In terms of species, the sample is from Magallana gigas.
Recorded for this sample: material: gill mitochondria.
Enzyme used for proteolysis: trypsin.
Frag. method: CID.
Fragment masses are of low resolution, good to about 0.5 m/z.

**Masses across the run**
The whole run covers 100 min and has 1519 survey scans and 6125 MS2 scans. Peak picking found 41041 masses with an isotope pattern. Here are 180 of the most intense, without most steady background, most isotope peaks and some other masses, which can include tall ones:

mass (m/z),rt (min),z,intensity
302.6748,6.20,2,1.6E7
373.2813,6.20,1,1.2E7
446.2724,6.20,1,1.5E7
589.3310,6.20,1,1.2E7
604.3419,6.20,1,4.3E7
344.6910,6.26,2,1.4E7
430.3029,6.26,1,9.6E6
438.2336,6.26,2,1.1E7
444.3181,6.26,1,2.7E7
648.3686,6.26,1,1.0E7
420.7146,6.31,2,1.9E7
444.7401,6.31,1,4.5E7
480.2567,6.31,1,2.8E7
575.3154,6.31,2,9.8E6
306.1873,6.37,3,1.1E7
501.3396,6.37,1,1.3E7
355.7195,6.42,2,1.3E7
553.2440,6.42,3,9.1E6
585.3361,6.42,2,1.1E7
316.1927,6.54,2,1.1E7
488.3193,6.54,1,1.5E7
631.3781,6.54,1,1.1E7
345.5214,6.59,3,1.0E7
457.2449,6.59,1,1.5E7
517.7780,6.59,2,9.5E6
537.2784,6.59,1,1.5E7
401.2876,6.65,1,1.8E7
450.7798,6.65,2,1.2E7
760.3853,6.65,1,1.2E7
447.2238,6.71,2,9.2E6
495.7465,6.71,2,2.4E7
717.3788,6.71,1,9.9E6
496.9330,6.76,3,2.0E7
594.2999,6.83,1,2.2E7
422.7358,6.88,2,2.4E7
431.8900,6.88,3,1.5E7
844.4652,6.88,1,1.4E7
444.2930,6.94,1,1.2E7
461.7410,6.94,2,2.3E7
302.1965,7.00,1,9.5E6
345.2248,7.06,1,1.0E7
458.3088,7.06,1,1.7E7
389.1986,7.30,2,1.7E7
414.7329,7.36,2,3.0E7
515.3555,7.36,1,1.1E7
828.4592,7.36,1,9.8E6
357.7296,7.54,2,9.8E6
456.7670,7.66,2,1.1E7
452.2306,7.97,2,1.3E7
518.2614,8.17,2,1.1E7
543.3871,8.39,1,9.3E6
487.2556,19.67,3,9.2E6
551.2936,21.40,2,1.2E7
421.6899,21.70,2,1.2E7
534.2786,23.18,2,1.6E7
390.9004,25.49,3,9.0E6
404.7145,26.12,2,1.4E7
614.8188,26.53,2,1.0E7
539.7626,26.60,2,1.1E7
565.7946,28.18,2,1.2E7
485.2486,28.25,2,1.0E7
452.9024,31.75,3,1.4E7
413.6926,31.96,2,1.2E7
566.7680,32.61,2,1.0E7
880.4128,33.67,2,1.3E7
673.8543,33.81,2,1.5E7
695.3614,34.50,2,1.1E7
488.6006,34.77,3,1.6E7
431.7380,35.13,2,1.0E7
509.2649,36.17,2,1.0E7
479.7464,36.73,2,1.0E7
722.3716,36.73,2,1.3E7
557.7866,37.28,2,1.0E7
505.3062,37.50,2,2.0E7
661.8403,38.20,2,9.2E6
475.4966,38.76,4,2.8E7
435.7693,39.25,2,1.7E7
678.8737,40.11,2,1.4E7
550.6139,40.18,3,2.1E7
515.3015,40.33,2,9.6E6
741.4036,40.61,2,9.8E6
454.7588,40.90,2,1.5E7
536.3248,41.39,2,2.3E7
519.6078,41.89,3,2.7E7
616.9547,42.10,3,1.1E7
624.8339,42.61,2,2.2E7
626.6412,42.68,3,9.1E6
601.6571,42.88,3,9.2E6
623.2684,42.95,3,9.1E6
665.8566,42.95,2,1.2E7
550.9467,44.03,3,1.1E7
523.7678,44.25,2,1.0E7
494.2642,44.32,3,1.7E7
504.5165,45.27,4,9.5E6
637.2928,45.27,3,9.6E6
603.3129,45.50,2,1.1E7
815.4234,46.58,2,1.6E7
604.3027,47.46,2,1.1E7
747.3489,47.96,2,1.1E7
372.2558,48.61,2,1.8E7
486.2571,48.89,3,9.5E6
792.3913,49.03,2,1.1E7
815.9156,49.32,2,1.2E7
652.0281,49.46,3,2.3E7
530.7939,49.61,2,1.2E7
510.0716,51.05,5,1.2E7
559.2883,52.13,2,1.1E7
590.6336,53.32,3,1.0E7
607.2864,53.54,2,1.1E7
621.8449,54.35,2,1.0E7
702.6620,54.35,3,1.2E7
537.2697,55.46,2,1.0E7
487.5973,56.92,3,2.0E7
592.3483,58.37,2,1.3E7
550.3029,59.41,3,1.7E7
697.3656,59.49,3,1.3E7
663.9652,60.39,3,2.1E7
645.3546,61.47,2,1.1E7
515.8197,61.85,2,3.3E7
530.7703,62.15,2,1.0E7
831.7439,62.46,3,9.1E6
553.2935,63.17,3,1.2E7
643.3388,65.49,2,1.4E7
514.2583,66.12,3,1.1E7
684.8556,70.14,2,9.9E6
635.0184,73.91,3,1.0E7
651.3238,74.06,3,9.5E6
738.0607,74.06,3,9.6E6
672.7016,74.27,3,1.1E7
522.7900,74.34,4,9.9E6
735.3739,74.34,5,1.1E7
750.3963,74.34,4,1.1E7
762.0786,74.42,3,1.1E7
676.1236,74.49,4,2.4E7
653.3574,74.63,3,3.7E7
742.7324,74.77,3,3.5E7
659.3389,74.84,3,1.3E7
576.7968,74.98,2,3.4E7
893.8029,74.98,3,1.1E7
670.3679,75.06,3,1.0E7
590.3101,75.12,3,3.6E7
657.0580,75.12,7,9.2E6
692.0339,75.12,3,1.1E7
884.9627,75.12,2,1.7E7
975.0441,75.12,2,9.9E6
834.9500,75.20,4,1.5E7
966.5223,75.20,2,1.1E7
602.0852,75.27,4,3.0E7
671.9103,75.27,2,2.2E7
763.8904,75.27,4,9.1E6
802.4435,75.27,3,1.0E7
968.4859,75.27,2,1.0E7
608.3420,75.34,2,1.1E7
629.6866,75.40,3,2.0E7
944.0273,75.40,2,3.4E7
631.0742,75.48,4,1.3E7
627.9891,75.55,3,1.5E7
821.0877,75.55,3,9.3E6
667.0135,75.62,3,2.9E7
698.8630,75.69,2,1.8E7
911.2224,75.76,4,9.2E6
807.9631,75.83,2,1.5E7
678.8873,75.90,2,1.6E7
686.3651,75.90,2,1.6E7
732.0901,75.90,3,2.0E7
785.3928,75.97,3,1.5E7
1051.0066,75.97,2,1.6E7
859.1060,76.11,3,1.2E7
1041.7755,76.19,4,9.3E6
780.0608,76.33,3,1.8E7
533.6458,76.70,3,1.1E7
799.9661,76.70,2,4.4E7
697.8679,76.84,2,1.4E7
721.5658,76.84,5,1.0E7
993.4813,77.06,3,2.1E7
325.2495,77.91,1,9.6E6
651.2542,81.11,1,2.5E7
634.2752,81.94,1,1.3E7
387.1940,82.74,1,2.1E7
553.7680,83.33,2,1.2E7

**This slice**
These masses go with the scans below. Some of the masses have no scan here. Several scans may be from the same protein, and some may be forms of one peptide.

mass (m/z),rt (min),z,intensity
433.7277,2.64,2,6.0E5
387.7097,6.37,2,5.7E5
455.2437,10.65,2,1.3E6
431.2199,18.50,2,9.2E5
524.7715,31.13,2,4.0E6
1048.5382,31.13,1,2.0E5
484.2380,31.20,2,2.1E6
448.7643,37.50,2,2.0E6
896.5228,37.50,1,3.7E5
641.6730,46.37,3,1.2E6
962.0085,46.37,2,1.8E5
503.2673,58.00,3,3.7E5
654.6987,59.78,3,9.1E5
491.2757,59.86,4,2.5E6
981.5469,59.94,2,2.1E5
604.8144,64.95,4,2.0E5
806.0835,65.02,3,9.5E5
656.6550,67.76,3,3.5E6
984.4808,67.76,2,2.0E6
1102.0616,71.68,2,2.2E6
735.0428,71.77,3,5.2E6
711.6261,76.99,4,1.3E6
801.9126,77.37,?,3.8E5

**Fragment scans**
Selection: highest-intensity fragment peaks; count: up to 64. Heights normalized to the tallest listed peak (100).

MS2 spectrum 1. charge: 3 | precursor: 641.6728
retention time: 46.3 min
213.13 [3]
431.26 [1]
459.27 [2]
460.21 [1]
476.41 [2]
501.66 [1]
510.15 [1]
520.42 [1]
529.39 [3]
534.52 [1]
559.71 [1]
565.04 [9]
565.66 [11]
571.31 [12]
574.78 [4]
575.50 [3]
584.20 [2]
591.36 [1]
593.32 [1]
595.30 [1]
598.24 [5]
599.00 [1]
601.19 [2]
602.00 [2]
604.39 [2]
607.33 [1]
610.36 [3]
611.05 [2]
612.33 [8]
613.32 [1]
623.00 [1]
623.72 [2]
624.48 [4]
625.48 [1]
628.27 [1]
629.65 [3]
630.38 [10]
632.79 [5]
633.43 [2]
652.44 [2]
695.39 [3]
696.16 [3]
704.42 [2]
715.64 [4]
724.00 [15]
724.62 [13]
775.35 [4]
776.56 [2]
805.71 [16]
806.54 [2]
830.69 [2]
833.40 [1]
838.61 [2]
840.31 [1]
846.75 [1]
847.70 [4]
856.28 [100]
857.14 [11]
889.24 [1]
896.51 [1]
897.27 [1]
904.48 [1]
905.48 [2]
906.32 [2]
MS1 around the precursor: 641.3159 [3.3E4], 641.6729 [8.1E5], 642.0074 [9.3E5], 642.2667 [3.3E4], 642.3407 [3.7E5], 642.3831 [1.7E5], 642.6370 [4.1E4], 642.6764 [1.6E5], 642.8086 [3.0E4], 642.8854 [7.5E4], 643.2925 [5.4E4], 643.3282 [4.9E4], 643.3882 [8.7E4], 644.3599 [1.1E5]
Labelled peaks: 476.41 y4, 704.42 y6 +LD, 775.35 y7 +A, 695.39 y12++, 724.00 y13++ +G, 805.71 y14++ +Y, 856.28 y15++ +T, 571.31 y15+++, 213.13 b2 +LV, 574.78 b10++, 610.36 b11++ +A, 724.62 b13++ +LD, 565.66 b10-H2O++ or y15-NH3+++
Proposed peptide: LVTYGSNRQEALDVMVK, very strong, 99%

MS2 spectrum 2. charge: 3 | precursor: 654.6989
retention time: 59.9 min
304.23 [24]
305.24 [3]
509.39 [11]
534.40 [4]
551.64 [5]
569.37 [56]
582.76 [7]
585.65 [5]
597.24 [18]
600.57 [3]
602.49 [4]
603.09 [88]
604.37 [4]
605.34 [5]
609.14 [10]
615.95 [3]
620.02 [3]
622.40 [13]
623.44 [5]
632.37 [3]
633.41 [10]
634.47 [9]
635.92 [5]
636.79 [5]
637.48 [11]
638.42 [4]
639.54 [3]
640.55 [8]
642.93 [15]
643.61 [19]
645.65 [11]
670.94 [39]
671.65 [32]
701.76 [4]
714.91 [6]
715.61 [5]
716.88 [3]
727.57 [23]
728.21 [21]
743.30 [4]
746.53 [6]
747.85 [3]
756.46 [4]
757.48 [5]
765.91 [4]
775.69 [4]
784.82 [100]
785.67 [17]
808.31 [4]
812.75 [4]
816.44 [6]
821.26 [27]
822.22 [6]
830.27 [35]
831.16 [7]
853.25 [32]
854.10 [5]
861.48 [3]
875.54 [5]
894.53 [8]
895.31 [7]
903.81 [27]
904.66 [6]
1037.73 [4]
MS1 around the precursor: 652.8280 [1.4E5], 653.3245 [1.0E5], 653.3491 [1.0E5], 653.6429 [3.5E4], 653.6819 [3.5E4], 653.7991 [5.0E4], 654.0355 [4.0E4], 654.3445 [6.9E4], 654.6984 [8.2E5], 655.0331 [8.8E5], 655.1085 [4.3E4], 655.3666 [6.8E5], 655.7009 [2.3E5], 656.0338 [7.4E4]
Labelled peaks: 304.23 y2 +ER, 534.40 y4 +TE, 633.41 y5 +V, 746.53 y6 +I, 861.48 y7 +D, 670.94 y11++, 727.57 y12++ +I, 784.82 y13++ +N, 853.25 y14++ +H, 569.37 y14+++, 903.81 y15++ +T, 603.09 y15+++, 551.64 b10++, 609.14 b11++ +D, 830.27 b15++, 604.37 b6-H2O, 605.34 b6-NH3, 821.26 b15-H2O++, 509.39 b5 or y8++, 622.40 b6 or y10++, 894.53 b16++ or y15-H2O++
Proposed peptide: GVTHNIPLLRDIVTEER, very strong, 99%

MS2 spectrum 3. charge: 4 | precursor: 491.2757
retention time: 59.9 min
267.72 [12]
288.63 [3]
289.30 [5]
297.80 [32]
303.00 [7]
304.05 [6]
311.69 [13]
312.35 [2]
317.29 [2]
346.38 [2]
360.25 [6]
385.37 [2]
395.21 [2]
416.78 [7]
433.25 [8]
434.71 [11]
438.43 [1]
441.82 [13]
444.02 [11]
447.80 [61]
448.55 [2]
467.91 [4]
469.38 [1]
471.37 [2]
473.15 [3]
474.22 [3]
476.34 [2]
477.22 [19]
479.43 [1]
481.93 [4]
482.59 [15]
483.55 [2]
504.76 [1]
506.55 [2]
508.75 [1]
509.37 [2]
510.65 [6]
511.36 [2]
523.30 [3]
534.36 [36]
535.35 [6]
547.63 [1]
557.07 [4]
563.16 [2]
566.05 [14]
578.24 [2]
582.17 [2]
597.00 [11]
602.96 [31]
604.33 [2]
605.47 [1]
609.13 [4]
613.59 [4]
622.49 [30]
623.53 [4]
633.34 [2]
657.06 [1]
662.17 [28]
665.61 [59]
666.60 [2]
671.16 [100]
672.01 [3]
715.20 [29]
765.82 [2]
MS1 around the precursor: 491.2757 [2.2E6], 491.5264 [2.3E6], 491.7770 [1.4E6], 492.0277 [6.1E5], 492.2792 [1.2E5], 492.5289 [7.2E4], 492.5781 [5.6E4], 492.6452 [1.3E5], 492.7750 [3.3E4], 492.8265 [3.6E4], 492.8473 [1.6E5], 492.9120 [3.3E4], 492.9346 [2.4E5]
Same neutral mass as scan 2, at another charge and at about the same time. The peaks in common include that scan's b11++, y4, y5, y11++ and y15+++.
Labelled peaks: 433.25 y3 +EER, 534.36 y4 +T, 267.72 y4++, 633.34 y5 +V, 566.05 y9++, 671.16 y11++ +PL, 447.80 y11+++, 602.96 y15+++, 311.69 b6++, 416.78 b8++ +PL, 609.13 b11++ +LRD, 665.61 b12++ +I, 444.02 b12+++, 715.20 b13++ +V, 477.22 b13+++, 662.17 y11-H2O++, 597.00 b16+++ or y15-H2O+++, 622.49 b6 or y10++, 535.35 y4 isotope
Proposed peptide: GVTHNIPLLRDIVTEER, very strong, 99%

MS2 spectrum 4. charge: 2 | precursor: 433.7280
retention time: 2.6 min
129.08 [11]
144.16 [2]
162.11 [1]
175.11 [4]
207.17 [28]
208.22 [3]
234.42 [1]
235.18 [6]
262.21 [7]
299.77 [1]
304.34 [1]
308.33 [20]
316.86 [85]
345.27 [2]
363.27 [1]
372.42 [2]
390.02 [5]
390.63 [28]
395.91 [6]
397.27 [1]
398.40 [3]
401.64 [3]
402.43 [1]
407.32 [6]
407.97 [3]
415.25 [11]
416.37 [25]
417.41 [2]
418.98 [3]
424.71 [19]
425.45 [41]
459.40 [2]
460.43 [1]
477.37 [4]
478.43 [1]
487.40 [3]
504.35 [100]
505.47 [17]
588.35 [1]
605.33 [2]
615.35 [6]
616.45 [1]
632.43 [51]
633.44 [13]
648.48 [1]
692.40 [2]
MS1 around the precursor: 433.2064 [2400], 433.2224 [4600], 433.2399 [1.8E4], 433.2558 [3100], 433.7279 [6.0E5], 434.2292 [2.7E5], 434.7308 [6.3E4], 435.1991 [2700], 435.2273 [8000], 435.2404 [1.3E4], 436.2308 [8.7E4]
Labelled peaks: 175.11 y1 +R, 262.21 y2 +S, 504.35 y4 +NQ, 632.43 y5 +K, 316.86 y5++, 390.63 y6++ +F, 235.18 b2 +SF, 477.37 b4 +KN, 605.33 b5 +Q, 615.35 y5-NH3, 207.17 a2, 424.71 precursor-H2O++, 478.43 b4 isotope, 505.47 y4 isotope, 616.45 y5-NH3 isotope, 633.44 y5 isotope
Proposed peptide: SFKNQSR, very strong, 99%

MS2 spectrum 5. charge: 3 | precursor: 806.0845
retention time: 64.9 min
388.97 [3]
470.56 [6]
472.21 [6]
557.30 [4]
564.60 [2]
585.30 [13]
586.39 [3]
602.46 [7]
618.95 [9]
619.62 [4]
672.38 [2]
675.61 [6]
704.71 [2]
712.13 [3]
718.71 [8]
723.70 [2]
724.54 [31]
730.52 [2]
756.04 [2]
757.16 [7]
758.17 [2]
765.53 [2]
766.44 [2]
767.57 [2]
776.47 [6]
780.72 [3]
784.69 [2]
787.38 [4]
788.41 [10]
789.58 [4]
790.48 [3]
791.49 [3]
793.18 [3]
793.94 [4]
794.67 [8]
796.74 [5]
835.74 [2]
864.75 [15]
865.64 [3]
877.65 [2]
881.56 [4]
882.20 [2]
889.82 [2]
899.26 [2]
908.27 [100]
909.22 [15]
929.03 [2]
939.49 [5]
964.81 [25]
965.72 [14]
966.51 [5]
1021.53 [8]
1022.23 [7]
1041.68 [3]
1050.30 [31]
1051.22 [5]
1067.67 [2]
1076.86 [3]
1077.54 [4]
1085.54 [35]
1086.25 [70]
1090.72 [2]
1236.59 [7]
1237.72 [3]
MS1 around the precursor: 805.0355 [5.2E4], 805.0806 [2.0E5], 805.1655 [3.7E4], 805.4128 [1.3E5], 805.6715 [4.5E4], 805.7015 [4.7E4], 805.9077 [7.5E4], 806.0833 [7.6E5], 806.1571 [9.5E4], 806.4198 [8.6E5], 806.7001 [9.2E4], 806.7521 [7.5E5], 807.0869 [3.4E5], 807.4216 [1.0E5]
Labelled peaks: 776.47 y7, 939.49 y8 +Y, 1236.59 y11 +PTV, 618.95 y11++, 864.75 y15++, 908.27 y16++ +S, 964.81 y17++ +I, 1050.30 y19++ +GN, 1085.54 y20++ +A, 602.46 b6, 1067.67 b10, 472.21 b5-NH3, 585.30 b6-NH3, 672.38 b7-NH3, 586.39 b6-NH3 isotope, 1237.72 y11 isotope
Proposed peptide: FVAGNISTNYLPTVYPDGFKGR, very strong, 99%

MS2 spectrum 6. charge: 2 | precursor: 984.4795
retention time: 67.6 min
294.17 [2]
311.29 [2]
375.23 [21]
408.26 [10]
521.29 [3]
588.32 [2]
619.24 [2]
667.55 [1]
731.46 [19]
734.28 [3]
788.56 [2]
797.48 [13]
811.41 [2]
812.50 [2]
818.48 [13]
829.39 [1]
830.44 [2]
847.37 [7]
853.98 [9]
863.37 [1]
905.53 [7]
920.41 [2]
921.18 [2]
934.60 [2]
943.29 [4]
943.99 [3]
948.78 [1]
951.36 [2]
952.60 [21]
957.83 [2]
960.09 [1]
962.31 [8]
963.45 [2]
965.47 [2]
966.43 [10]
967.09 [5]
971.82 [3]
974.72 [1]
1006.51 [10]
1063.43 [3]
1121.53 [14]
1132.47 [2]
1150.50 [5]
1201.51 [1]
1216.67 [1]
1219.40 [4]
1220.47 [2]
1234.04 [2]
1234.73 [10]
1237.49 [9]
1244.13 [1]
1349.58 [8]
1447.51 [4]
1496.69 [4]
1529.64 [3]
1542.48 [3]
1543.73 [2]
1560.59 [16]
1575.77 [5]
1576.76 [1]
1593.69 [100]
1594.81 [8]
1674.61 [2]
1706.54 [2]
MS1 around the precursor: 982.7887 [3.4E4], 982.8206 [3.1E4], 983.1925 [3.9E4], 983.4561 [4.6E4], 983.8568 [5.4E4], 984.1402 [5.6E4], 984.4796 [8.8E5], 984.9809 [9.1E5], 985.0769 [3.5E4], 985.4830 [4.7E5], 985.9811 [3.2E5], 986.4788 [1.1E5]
Labelled peaks: 294.17 y2 +M(+15.99)K, 408.26 y3 +N, 521.29 y4 +I, 731.46 y6 +PL, 818.48 y7 +S, 905.53 y8 +S, 1006.51 y9 +T, 1121.53 y10 +D, 1234.73 y11 +L, 1349.58 y12 +D, 1496.69 y13 +F, 1593.69 y14 +P, 797.48 y14++, 853.98 y15++ +I, 375.23 b3 +M(+15.99)NI, 619.24 b5 +PF, 734.28 b6 +D, 847.37 b7 +L, 962.31 b8 +D, 1063.43 b9 +T, 1150.50 b10 +S, 1237.49 b11 +S, 1447.51 b13 +PL, 1560.59 b14 +I, 1575.77 y14-H2O, 788.56 y14-H2O++, 830.44 b7-NH3, 1219.40 b11-H2O, 963.45 b8 isotope, 1594.81 y14 isotope
Proposed peptide: M(+15.99)NIPFDLDTSSPLINM(+15.99)K, very strong, 99%

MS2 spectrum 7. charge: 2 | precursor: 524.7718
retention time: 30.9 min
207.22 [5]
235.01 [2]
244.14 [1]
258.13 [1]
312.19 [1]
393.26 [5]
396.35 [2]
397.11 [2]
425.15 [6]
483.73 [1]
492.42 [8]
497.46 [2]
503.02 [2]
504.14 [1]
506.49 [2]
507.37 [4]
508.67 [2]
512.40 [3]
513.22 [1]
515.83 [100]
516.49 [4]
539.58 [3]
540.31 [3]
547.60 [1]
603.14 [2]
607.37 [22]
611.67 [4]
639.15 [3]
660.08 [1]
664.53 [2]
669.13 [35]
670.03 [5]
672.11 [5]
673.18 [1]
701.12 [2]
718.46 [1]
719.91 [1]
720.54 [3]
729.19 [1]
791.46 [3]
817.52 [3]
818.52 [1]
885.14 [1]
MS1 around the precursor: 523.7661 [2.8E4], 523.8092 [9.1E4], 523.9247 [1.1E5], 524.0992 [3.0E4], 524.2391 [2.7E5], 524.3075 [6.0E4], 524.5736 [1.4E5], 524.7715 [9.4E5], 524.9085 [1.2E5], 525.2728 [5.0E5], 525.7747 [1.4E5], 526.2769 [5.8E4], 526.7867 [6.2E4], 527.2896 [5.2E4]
Labelled peaks: 393.26 y3 +M(+15.99)VK, 492.42 y4 +V, 607.37 y5 +D, 720.54 y6 +L, 791.46 y7 +A, 396.35 y7++, 425.15 b4-NH3, 540.31 b5-NH3, 515.83 precursor-H2O++
Proposed peptide: QEALDVM(+15.99)VK, very strong, 99%

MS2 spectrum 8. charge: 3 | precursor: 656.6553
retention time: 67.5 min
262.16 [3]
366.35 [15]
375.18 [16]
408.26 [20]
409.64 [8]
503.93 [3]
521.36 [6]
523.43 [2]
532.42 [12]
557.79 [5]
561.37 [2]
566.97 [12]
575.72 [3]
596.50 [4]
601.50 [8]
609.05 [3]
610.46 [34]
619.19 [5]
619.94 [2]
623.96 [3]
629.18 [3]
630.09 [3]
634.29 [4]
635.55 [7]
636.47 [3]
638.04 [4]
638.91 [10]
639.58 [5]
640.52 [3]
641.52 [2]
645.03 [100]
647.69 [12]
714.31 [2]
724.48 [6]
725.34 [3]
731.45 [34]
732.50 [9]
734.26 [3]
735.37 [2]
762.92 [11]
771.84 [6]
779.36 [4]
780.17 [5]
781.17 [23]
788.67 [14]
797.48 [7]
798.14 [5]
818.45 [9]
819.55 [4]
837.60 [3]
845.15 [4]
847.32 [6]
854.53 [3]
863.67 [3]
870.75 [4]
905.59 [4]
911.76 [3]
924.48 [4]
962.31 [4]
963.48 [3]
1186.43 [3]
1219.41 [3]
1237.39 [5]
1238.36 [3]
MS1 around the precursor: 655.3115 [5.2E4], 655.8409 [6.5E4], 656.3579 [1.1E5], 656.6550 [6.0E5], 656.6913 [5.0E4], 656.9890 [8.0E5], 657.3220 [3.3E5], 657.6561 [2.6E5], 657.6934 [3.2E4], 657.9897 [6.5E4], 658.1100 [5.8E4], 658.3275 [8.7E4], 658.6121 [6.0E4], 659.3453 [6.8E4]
The same neutral mass as scan 6, in a different charge state and at about the same time. The peaks in common include scan 6's b6, b7, y3, y4, y6, y7, y8 and y14++.
Labelled peaks: 408.26 y3 +NM(+15.99)K, 521.36 y4 +I, 634.29 y5 +L, 731.45 y6 +P, 366.35 y6++, 818.45 y7 +S, 409.64 y7++, 905.59 y8 +S, 503.93 y9++ +T, 561.37 y10++ +D, 797.48 y14++, 262.16 b2 +M(+15.99)N, 375.18 b3 +I, 734.26 b6 +PFD, 847.32 b7 +L, 532.42 b9++ +DT, 724.48 b13++, 781.17 b14++ +I, 788.67 y14-H2O++, 566.97 b10-H2O++, 610.46 b11-H2O++, 732.50 y6 isotope, 819.55 y7 isotope
Proposed peptide: M(+15.99)NIPFDLDTSSPLINM(+15.99)K, very strong, 99%

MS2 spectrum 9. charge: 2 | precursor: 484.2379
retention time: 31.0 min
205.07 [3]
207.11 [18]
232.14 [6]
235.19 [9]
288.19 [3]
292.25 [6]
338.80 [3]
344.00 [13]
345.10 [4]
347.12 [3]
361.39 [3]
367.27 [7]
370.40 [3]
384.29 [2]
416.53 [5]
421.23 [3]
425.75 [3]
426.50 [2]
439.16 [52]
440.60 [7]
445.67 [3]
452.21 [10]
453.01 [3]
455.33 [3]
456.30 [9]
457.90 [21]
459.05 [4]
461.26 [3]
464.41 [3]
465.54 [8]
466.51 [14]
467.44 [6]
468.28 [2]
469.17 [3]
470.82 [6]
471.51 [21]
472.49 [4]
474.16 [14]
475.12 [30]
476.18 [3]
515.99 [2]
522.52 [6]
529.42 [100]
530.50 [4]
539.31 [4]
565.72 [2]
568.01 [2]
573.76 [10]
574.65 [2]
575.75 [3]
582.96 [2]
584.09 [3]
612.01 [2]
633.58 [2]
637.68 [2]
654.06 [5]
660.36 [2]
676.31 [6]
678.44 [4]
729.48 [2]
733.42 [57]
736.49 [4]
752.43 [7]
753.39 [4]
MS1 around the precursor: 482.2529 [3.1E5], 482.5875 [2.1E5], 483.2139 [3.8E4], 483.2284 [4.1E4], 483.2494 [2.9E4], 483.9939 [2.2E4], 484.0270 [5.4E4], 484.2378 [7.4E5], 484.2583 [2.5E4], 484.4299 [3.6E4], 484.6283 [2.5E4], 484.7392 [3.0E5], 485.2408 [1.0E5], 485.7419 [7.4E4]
Labelled peaks: 232.14 y2 +GR, 529.42 y5 +PSI, 676.31 y6 +M(+15.99), 733.42 y7 +G, 235.19 b2 +SF, 292.25 b3 +G, 439.16 b4 +M(+15.99), 736.49 b7 +PSI, 421.23 b4-H2O, 207.11 a2, 475.12 precursor-H2O++, 530.50 y5 isotope
Proposed peptide: SFGM(+15.99)PSIGR, very strong, 99%

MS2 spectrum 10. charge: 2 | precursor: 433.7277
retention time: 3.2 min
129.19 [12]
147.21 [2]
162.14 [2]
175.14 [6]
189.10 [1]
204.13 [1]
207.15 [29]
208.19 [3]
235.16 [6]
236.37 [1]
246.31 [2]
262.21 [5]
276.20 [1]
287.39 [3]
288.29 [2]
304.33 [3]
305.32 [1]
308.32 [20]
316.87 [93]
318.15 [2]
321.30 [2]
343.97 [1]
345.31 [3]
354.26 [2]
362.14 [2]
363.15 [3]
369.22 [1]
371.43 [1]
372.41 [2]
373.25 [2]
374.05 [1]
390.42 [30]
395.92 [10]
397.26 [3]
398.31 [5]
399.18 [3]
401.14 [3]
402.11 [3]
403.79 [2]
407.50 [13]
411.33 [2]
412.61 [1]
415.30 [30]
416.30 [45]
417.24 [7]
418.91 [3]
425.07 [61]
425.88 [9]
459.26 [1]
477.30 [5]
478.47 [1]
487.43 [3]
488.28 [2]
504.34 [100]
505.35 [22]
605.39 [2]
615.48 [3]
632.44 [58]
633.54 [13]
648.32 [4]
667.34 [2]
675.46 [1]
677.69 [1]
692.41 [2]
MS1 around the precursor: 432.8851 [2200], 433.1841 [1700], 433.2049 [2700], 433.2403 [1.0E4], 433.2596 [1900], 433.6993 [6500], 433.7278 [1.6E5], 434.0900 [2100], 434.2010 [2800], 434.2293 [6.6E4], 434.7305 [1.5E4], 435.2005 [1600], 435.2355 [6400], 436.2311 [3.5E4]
Same precursor as scan 4. Recurring here: that scan's b2, b4, b5, y1, y2, y4, y5 and y5++.
Labelled peaks: 175.14 y1 +R, 262.21 y2 +S, 504.34 y4 +NQ, 632.44 y5 +K, 316.87 y5++, 235.16 b2 +SF, 363.15 b3 +K, 477.30 b4 +N, 605.39 b5 +Q, 692.41 b6 +S, 345.31 b3-H2O, 207.15 a2, 390.42 y6++ or y3, 425.07 precursor-H2O++, 478.47 b4 isotope, 505.35 y4 isotope, 633.54 y5 isotope
Proposed peptide: SFKNQSR, very strong, 98%

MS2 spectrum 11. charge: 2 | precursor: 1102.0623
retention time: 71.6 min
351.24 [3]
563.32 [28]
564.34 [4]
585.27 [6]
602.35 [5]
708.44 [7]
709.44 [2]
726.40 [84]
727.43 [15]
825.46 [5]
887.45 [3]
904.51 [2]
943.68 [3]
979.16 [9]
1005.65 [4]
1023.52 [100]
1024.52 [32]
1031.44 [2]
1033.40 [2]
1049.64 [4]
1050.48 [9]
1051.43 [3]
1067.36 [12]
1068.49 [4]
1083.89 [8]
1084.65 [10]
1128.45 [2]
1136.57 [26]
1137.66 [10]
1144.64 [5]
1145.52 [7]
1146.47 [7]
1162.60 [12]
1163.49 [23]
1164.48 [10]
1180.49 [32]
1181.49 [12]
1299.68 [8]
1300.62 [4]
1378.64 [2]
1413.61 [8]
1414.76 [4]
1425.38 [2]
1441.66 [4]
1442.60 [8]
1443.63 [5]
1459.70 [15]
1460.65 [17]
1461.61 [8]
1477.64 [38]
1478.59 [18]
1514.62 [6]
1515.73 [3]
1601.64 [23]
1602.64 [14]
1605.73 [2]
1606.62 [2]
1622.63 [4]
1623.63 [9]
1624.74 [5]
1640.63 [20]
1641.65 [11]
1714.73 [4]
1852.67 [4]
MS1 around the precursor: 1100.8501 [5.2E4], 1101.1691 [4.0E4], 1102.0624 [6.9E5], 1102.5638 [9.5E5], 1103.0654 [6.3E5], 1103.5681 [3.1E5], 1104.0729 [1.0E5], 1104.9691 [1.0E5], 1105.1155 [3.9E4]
Compared with scan 5, this peptide measures about 213.12 Da lighter. Recurring here: scan 5's b6 and b10. Shifted by that mass, divided by the ion's charge: that scan's y7 to 563.32 (y5 here), y8 to 726.40 (y6 here), y11 to 1023.52 (y9 here), y20++ to 979.16 (y18++ here).
Labelled peaks: 351.24 y3 +GFK, 563.32 y5 +PD, 726.40 y6 +Y, 825.46 y7 +V, 1023.52 y9 +PT, 1136.57 y10 +L, 1299.68 y11 +Y, 1413.61 y12 +N, 1514.62 y13 +T, 1601.64 y14 +S, 1714.73 y15 +I, 979.16 y18++ +AGN, 602.35 b6, 904.51 b9 +STN, 1067.36 b10 +Y, 1180.49 b11 +L, 1378.64 b13 +PT, 1477.64 b14 +V, 1640.63 b15 +Y, 1852.67 b17 +PD, 585.27 b6-NH3, 887.45 b9-NH3, 1050.48 b10-NH3, 1162.60 b11-H2O, 1163.49 b11-NH3, 1459.70 b14-H2O, 1460.65 b14-NH3, 1622.63 b15-H2O, 1623.63 b15-NH3, 564.34 y5 isotope, 727.43 y6 isotope, 1024.52 y9 isotope, 1051.43 b10-NH3 isotope, 1068.49 b10 isotope, 1137.66 y10 isotope, 1164.48 b11-NH3 isotope, 1181.49 b11 isotope, 1300.62 y11 isotope, 1414.76 y12 isotope, 1461.61 b14-NH3 isotope, 1478.59 b14 isotope, 1515.73 y13 isotope, 1602.64 y14 isotope, 1624.74 b15-NH3 isotope, 1641.65 b15 isotope
Proposed peptide: FVAGNISTNYLPTVYPDGFK, very strong, 99%

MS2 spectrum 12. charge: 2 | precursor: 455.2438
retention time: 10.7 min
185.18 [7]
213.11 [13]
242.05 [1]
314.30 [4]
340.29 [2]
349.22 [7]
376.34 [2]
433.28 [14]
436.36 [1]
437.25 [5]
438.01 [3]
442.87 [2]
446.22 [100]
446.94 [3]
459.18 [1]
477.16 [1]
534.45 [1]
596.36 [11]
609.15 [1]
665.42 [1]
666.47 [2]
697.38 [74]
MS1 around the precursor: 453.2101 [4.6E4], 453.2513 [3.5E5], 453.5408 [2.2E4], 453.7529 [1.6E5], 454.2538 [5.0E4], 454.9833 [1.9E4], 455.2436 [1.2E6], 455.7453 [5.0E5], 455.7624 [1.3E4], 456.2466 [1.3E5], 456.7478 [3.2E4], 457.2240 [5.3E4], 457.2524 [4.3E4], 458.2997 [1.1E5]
Labelled peaks: 376.34 y3 +SNR, 433.28 y4 +G, 596.36 y5 +Y, 697.38 y6 +T, 349.22 y6++, 213.11 b2 +LV, 314.30 b3 +T, 185.18 a2, 446.22 precursor-H2O++
Proposed peptide: LVTYGSNR, very strong, 99%

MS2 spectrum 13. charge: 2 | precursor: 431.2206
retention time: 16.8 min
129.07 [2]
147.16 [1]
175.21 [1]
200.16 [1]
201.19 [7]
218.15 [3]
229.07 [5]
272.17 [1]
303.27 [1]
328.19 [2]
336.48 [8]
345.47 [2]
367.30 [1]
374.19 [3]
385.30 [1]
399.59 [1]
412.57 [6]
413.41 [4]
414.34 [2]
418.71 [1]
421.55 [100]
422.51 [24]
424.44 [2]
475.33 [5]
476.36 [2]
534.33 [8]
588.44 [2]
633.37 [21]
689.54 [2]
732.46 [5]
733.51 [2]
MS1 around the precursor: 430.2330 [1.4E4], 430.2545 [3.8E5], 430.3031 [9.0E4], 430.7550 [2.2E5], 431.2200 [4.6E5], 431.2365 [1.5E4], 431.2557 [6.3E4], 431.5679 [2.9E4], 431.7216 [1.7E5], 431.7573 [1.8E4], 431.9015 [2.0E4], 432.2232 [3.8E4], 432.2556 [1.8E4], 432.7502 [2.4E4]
Labelled peaks: 175.21 y1 +R, 534.33 y4 +TEE, 633.37 y5 +V, 229.07 b2 +DI, 328.19 b3 +V, 201.19 a2
Proposed peptide: DIVTEER, moderate, 65%; else none of these, very weak, 35%

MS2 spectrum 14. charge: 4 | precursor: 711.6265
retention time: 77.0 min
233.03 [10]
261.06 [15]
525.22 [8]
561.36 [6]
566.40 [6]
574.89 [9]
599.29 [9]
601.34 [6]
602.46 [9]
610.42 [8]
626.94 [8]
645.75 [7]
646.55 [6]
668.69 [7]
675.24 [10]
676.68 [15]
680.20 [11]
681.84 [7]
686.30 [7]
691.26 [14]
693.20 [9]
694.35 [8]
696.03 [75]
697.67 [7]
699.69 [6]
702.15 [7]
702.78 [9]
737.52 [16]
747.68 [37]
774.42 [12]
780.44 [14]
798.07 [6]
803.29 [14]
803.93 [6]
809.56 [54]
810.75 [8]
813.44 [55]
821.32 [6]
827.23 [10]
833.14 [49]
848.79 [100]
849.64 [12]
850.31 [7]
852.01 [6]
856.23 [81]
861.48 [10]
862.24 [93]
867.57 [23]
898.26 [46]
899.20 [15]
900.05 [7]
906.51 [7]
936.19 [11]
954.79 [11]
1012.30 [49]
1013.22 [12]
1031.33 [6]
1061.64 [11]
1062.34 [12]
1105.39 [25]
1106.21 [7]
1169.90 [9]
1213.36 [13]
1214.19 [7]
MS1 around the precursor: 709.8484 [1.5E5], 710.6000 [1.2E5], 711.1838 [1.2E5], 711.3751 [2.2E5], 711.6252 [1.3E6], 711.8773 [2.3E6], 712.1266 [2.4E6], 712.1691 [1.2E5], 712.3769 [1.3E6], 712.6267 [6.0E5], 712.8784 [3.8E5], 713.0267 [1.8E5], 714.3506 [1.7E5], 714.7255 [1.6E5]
Labelled peaks: 602.46 y5, 561.36 y9++, 626.94 y10++ +M, 676.68 y11++ +V, 747.68 y13++ +AA, 813.44 y14++ +M, 848.79 y15++ +A, 898.26 y16++ +V, 599.29 y16+++, 954.79 y17++ +L, 1012.30 y18++ +D, 675.24 y18+++, 1061.64 y19++ +V, 1105.39 y20++ +S, 1169.90 y21++ +E, 780.44 y21+++, 1213.36 y22++ +S, 809.56 y22+++, 833.14 y23+++ +A, 261.06 b2 +M(+15.99)L, 821.32 b8, 936.19 b9 +D, 574.89 b11++ +LV, 862.24 b17++, 803.93 y14-H2O++, 1031.33 b10-H2O, 233.03 a2, 803.29 b8-H2O or y22-H2O+++
Proposed peptide: M(+15.99)LSASESVDLVAMAAVMYIKDKLVSR, very strong, 99%

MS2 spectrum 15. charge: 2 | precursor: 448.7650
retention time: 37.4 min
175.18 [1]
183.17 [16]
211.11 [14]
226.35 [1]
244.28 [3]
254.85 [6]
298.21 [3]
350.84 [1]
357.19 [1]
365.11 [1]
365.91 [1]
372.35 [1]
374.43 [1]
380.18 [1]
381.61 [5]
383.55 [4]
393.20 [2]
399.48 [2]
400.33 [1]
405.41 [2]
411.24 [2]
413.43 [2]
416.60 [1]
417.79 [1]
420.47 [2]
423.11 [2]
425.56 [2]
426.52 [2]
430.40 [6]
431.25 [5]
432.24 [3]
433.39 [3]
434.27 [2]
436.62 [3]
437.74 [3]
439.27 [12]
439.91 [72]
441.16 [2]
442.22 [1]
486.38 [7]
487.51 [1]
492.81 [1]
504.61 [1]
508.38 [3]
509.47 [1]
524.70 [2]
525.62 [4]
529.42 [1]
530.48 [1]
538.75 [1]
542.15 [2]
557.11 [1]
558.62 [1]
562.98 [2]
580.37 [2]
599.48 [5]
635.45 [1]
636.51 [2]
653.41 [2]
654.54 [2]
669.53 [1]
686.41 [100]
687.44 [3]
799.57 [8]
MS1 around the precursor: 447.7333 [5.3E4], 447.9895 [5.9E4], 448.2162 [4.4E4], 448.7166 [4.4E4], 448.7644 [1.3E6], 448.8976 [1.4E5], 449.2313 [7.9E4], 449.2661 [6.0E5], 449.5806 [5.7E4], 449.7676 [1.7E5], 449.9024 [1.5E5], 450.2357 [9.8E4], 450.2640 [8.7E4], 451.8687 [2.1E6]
Labelled peaks: 244.28 y2 +PK, 486.38 y4 +NQ, 599.48 y5 +L, 686.41 y6 +S, 799.57 y7 +L, 211.11 b2 +PL, 298.21 b3 +S, 508.38 b5-NH3, 636.51 b6-NH3, 183.17 a2, 439.91 precursor-H2O++, 487.51 y4 isotope, 509.47 b5-NH3 isotope, 687.44 y6 isotope
Proposed peptide: PLSLNQPK, very strong, 99%

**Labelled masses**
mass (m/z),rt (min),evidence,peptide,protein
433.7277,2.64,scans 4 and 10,SFKNQSR,"Propionyl-CoA carboxylase alpha chain, mitochondrial (A0A8W8IXM5)"
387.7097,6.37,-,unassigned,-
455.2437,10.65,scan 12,LVTYGSNR,"Propionyl-CoA carboxylase alpha chain, mitochondrial (A0A8W8IXM5)"
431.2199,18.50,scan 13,DIVTEER (uncertain),"Propionyl-CoA carboxylase alpha chain, mitochondrial (A0A8W8IXM5), if the peptide is right"
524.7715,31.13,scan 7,QEALDVM(+15.99)VK,"Propionyl-CoA carboxylase alpha chain, mitochondrial (A0A8W8IXM5)"
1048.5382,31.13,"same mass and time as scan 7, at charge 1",QEALDVM(+15.99)VK,"Propionyl-CoA carboxylase alpha chain, mitochondrial (A0A8W8IXM5)"
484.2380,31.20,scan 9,SFGM(+15.99)PSIGR,"Propionyl-CoA carboxylase alpha chain, mitochondrial (A0A8W8IXM5)"
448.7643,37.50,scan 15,PLSLNQPK,"Propionyl-CoA carboxylase alpha chain, mitochondrial (A0A8W8IXM5)"
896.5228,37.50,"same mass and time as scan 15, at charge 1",PLSLNQPK,"Propionyl-CoA carboxylase alpha chain, mitochondrial (A0A8W8IXM5)"
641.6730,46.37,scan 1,LVTYGSNRQEALDVMVK,"Propionyl-CoA carboxylase alpha chain, mitochondrial (A0A8W8IXM5)"
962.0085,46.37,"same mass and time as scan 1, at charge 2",LVTYGSNRQEALDVMVK,"Propionyl-CoA carboxylase alpha chain, mitochondrial (A0A8W8IXM5)"
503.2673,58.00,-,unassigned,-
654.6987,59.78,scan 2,GVTHNIPLLRDIVTEER,"Propionyl-CoA carboxylase alpha chain, mitochondrial (A0A8W8IXM5)"
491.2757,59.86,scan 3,GVTHNIPLLRDIVTEER,"Propionyl-CoA carboxylase alpha chain, mitochondrial (A0A8W8IXM5)"
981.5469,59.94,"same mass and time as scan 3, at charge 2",GVTHNIPLLRDIVTEER,"Propionyl-CoA carboxylase alpha chain, mitochondrial (A0A8W8IXM5)"
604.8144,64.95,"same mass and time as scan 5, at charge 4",FVAGNISTNYLPTVYPDGFKGR,"Propionyl-CoA carboxylase alpha chain, mitochondrial (A0A8W8IXM5)"
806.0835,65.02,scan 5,FVAGNISTNYLPTVYPDGFKGR,"Propionyl-CoA carboxylase alpha chain, mitochondrial (A0A8W8IXM5)"
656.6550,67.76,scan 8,M(+15.99)NIPFDLDTSSPLINM(+15.99)K,"Propionyl-CoA carboxylase alpha chain, mitochondrial (A0A8W8IXM5)"
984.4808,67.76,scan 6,M(+15.99)NIPFDLDTSSPLINM(+15.99)K,"Propionyl-CoA carboxylase alpha chain, mitochondrial (A0A8W8IXM5)"
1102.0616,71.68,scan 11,FVAGNISTNYLPTVYPDGFK,"Propionyl-CoA carboxylase alpha chain, mitochondrial (A0A8W8IXM5)"
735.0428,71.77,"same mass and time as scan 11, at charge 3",FVAGNISTNYLPTVYPDGFK,"Propionyl-CoA carboxylase alpha chain, mitochondrial (A0A8W8IXM5)"
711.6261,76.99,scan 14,M(+15.99)LSASESVDLVAMAAVMYIKDKLVSR,"Propionyl-CoA carboxylase alpha chain, mitochondrial (A0A8W8IXM5)"
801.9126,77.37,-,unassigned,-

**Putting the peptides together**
- Scans 1, 2, 3, 4, 5, 6, 7, 8, 9, 10, 11, 12, 14 and 15: 11 peptides of Propionyl-CoA carboxylase alpha chain, mitochondrial (A0A8W8IXM5, Magallana gigas). These scans cover residues 401-409, 445-461, 470-541, 543-550 and 583-599 of its 721 residues. Scan 13 may belong here too.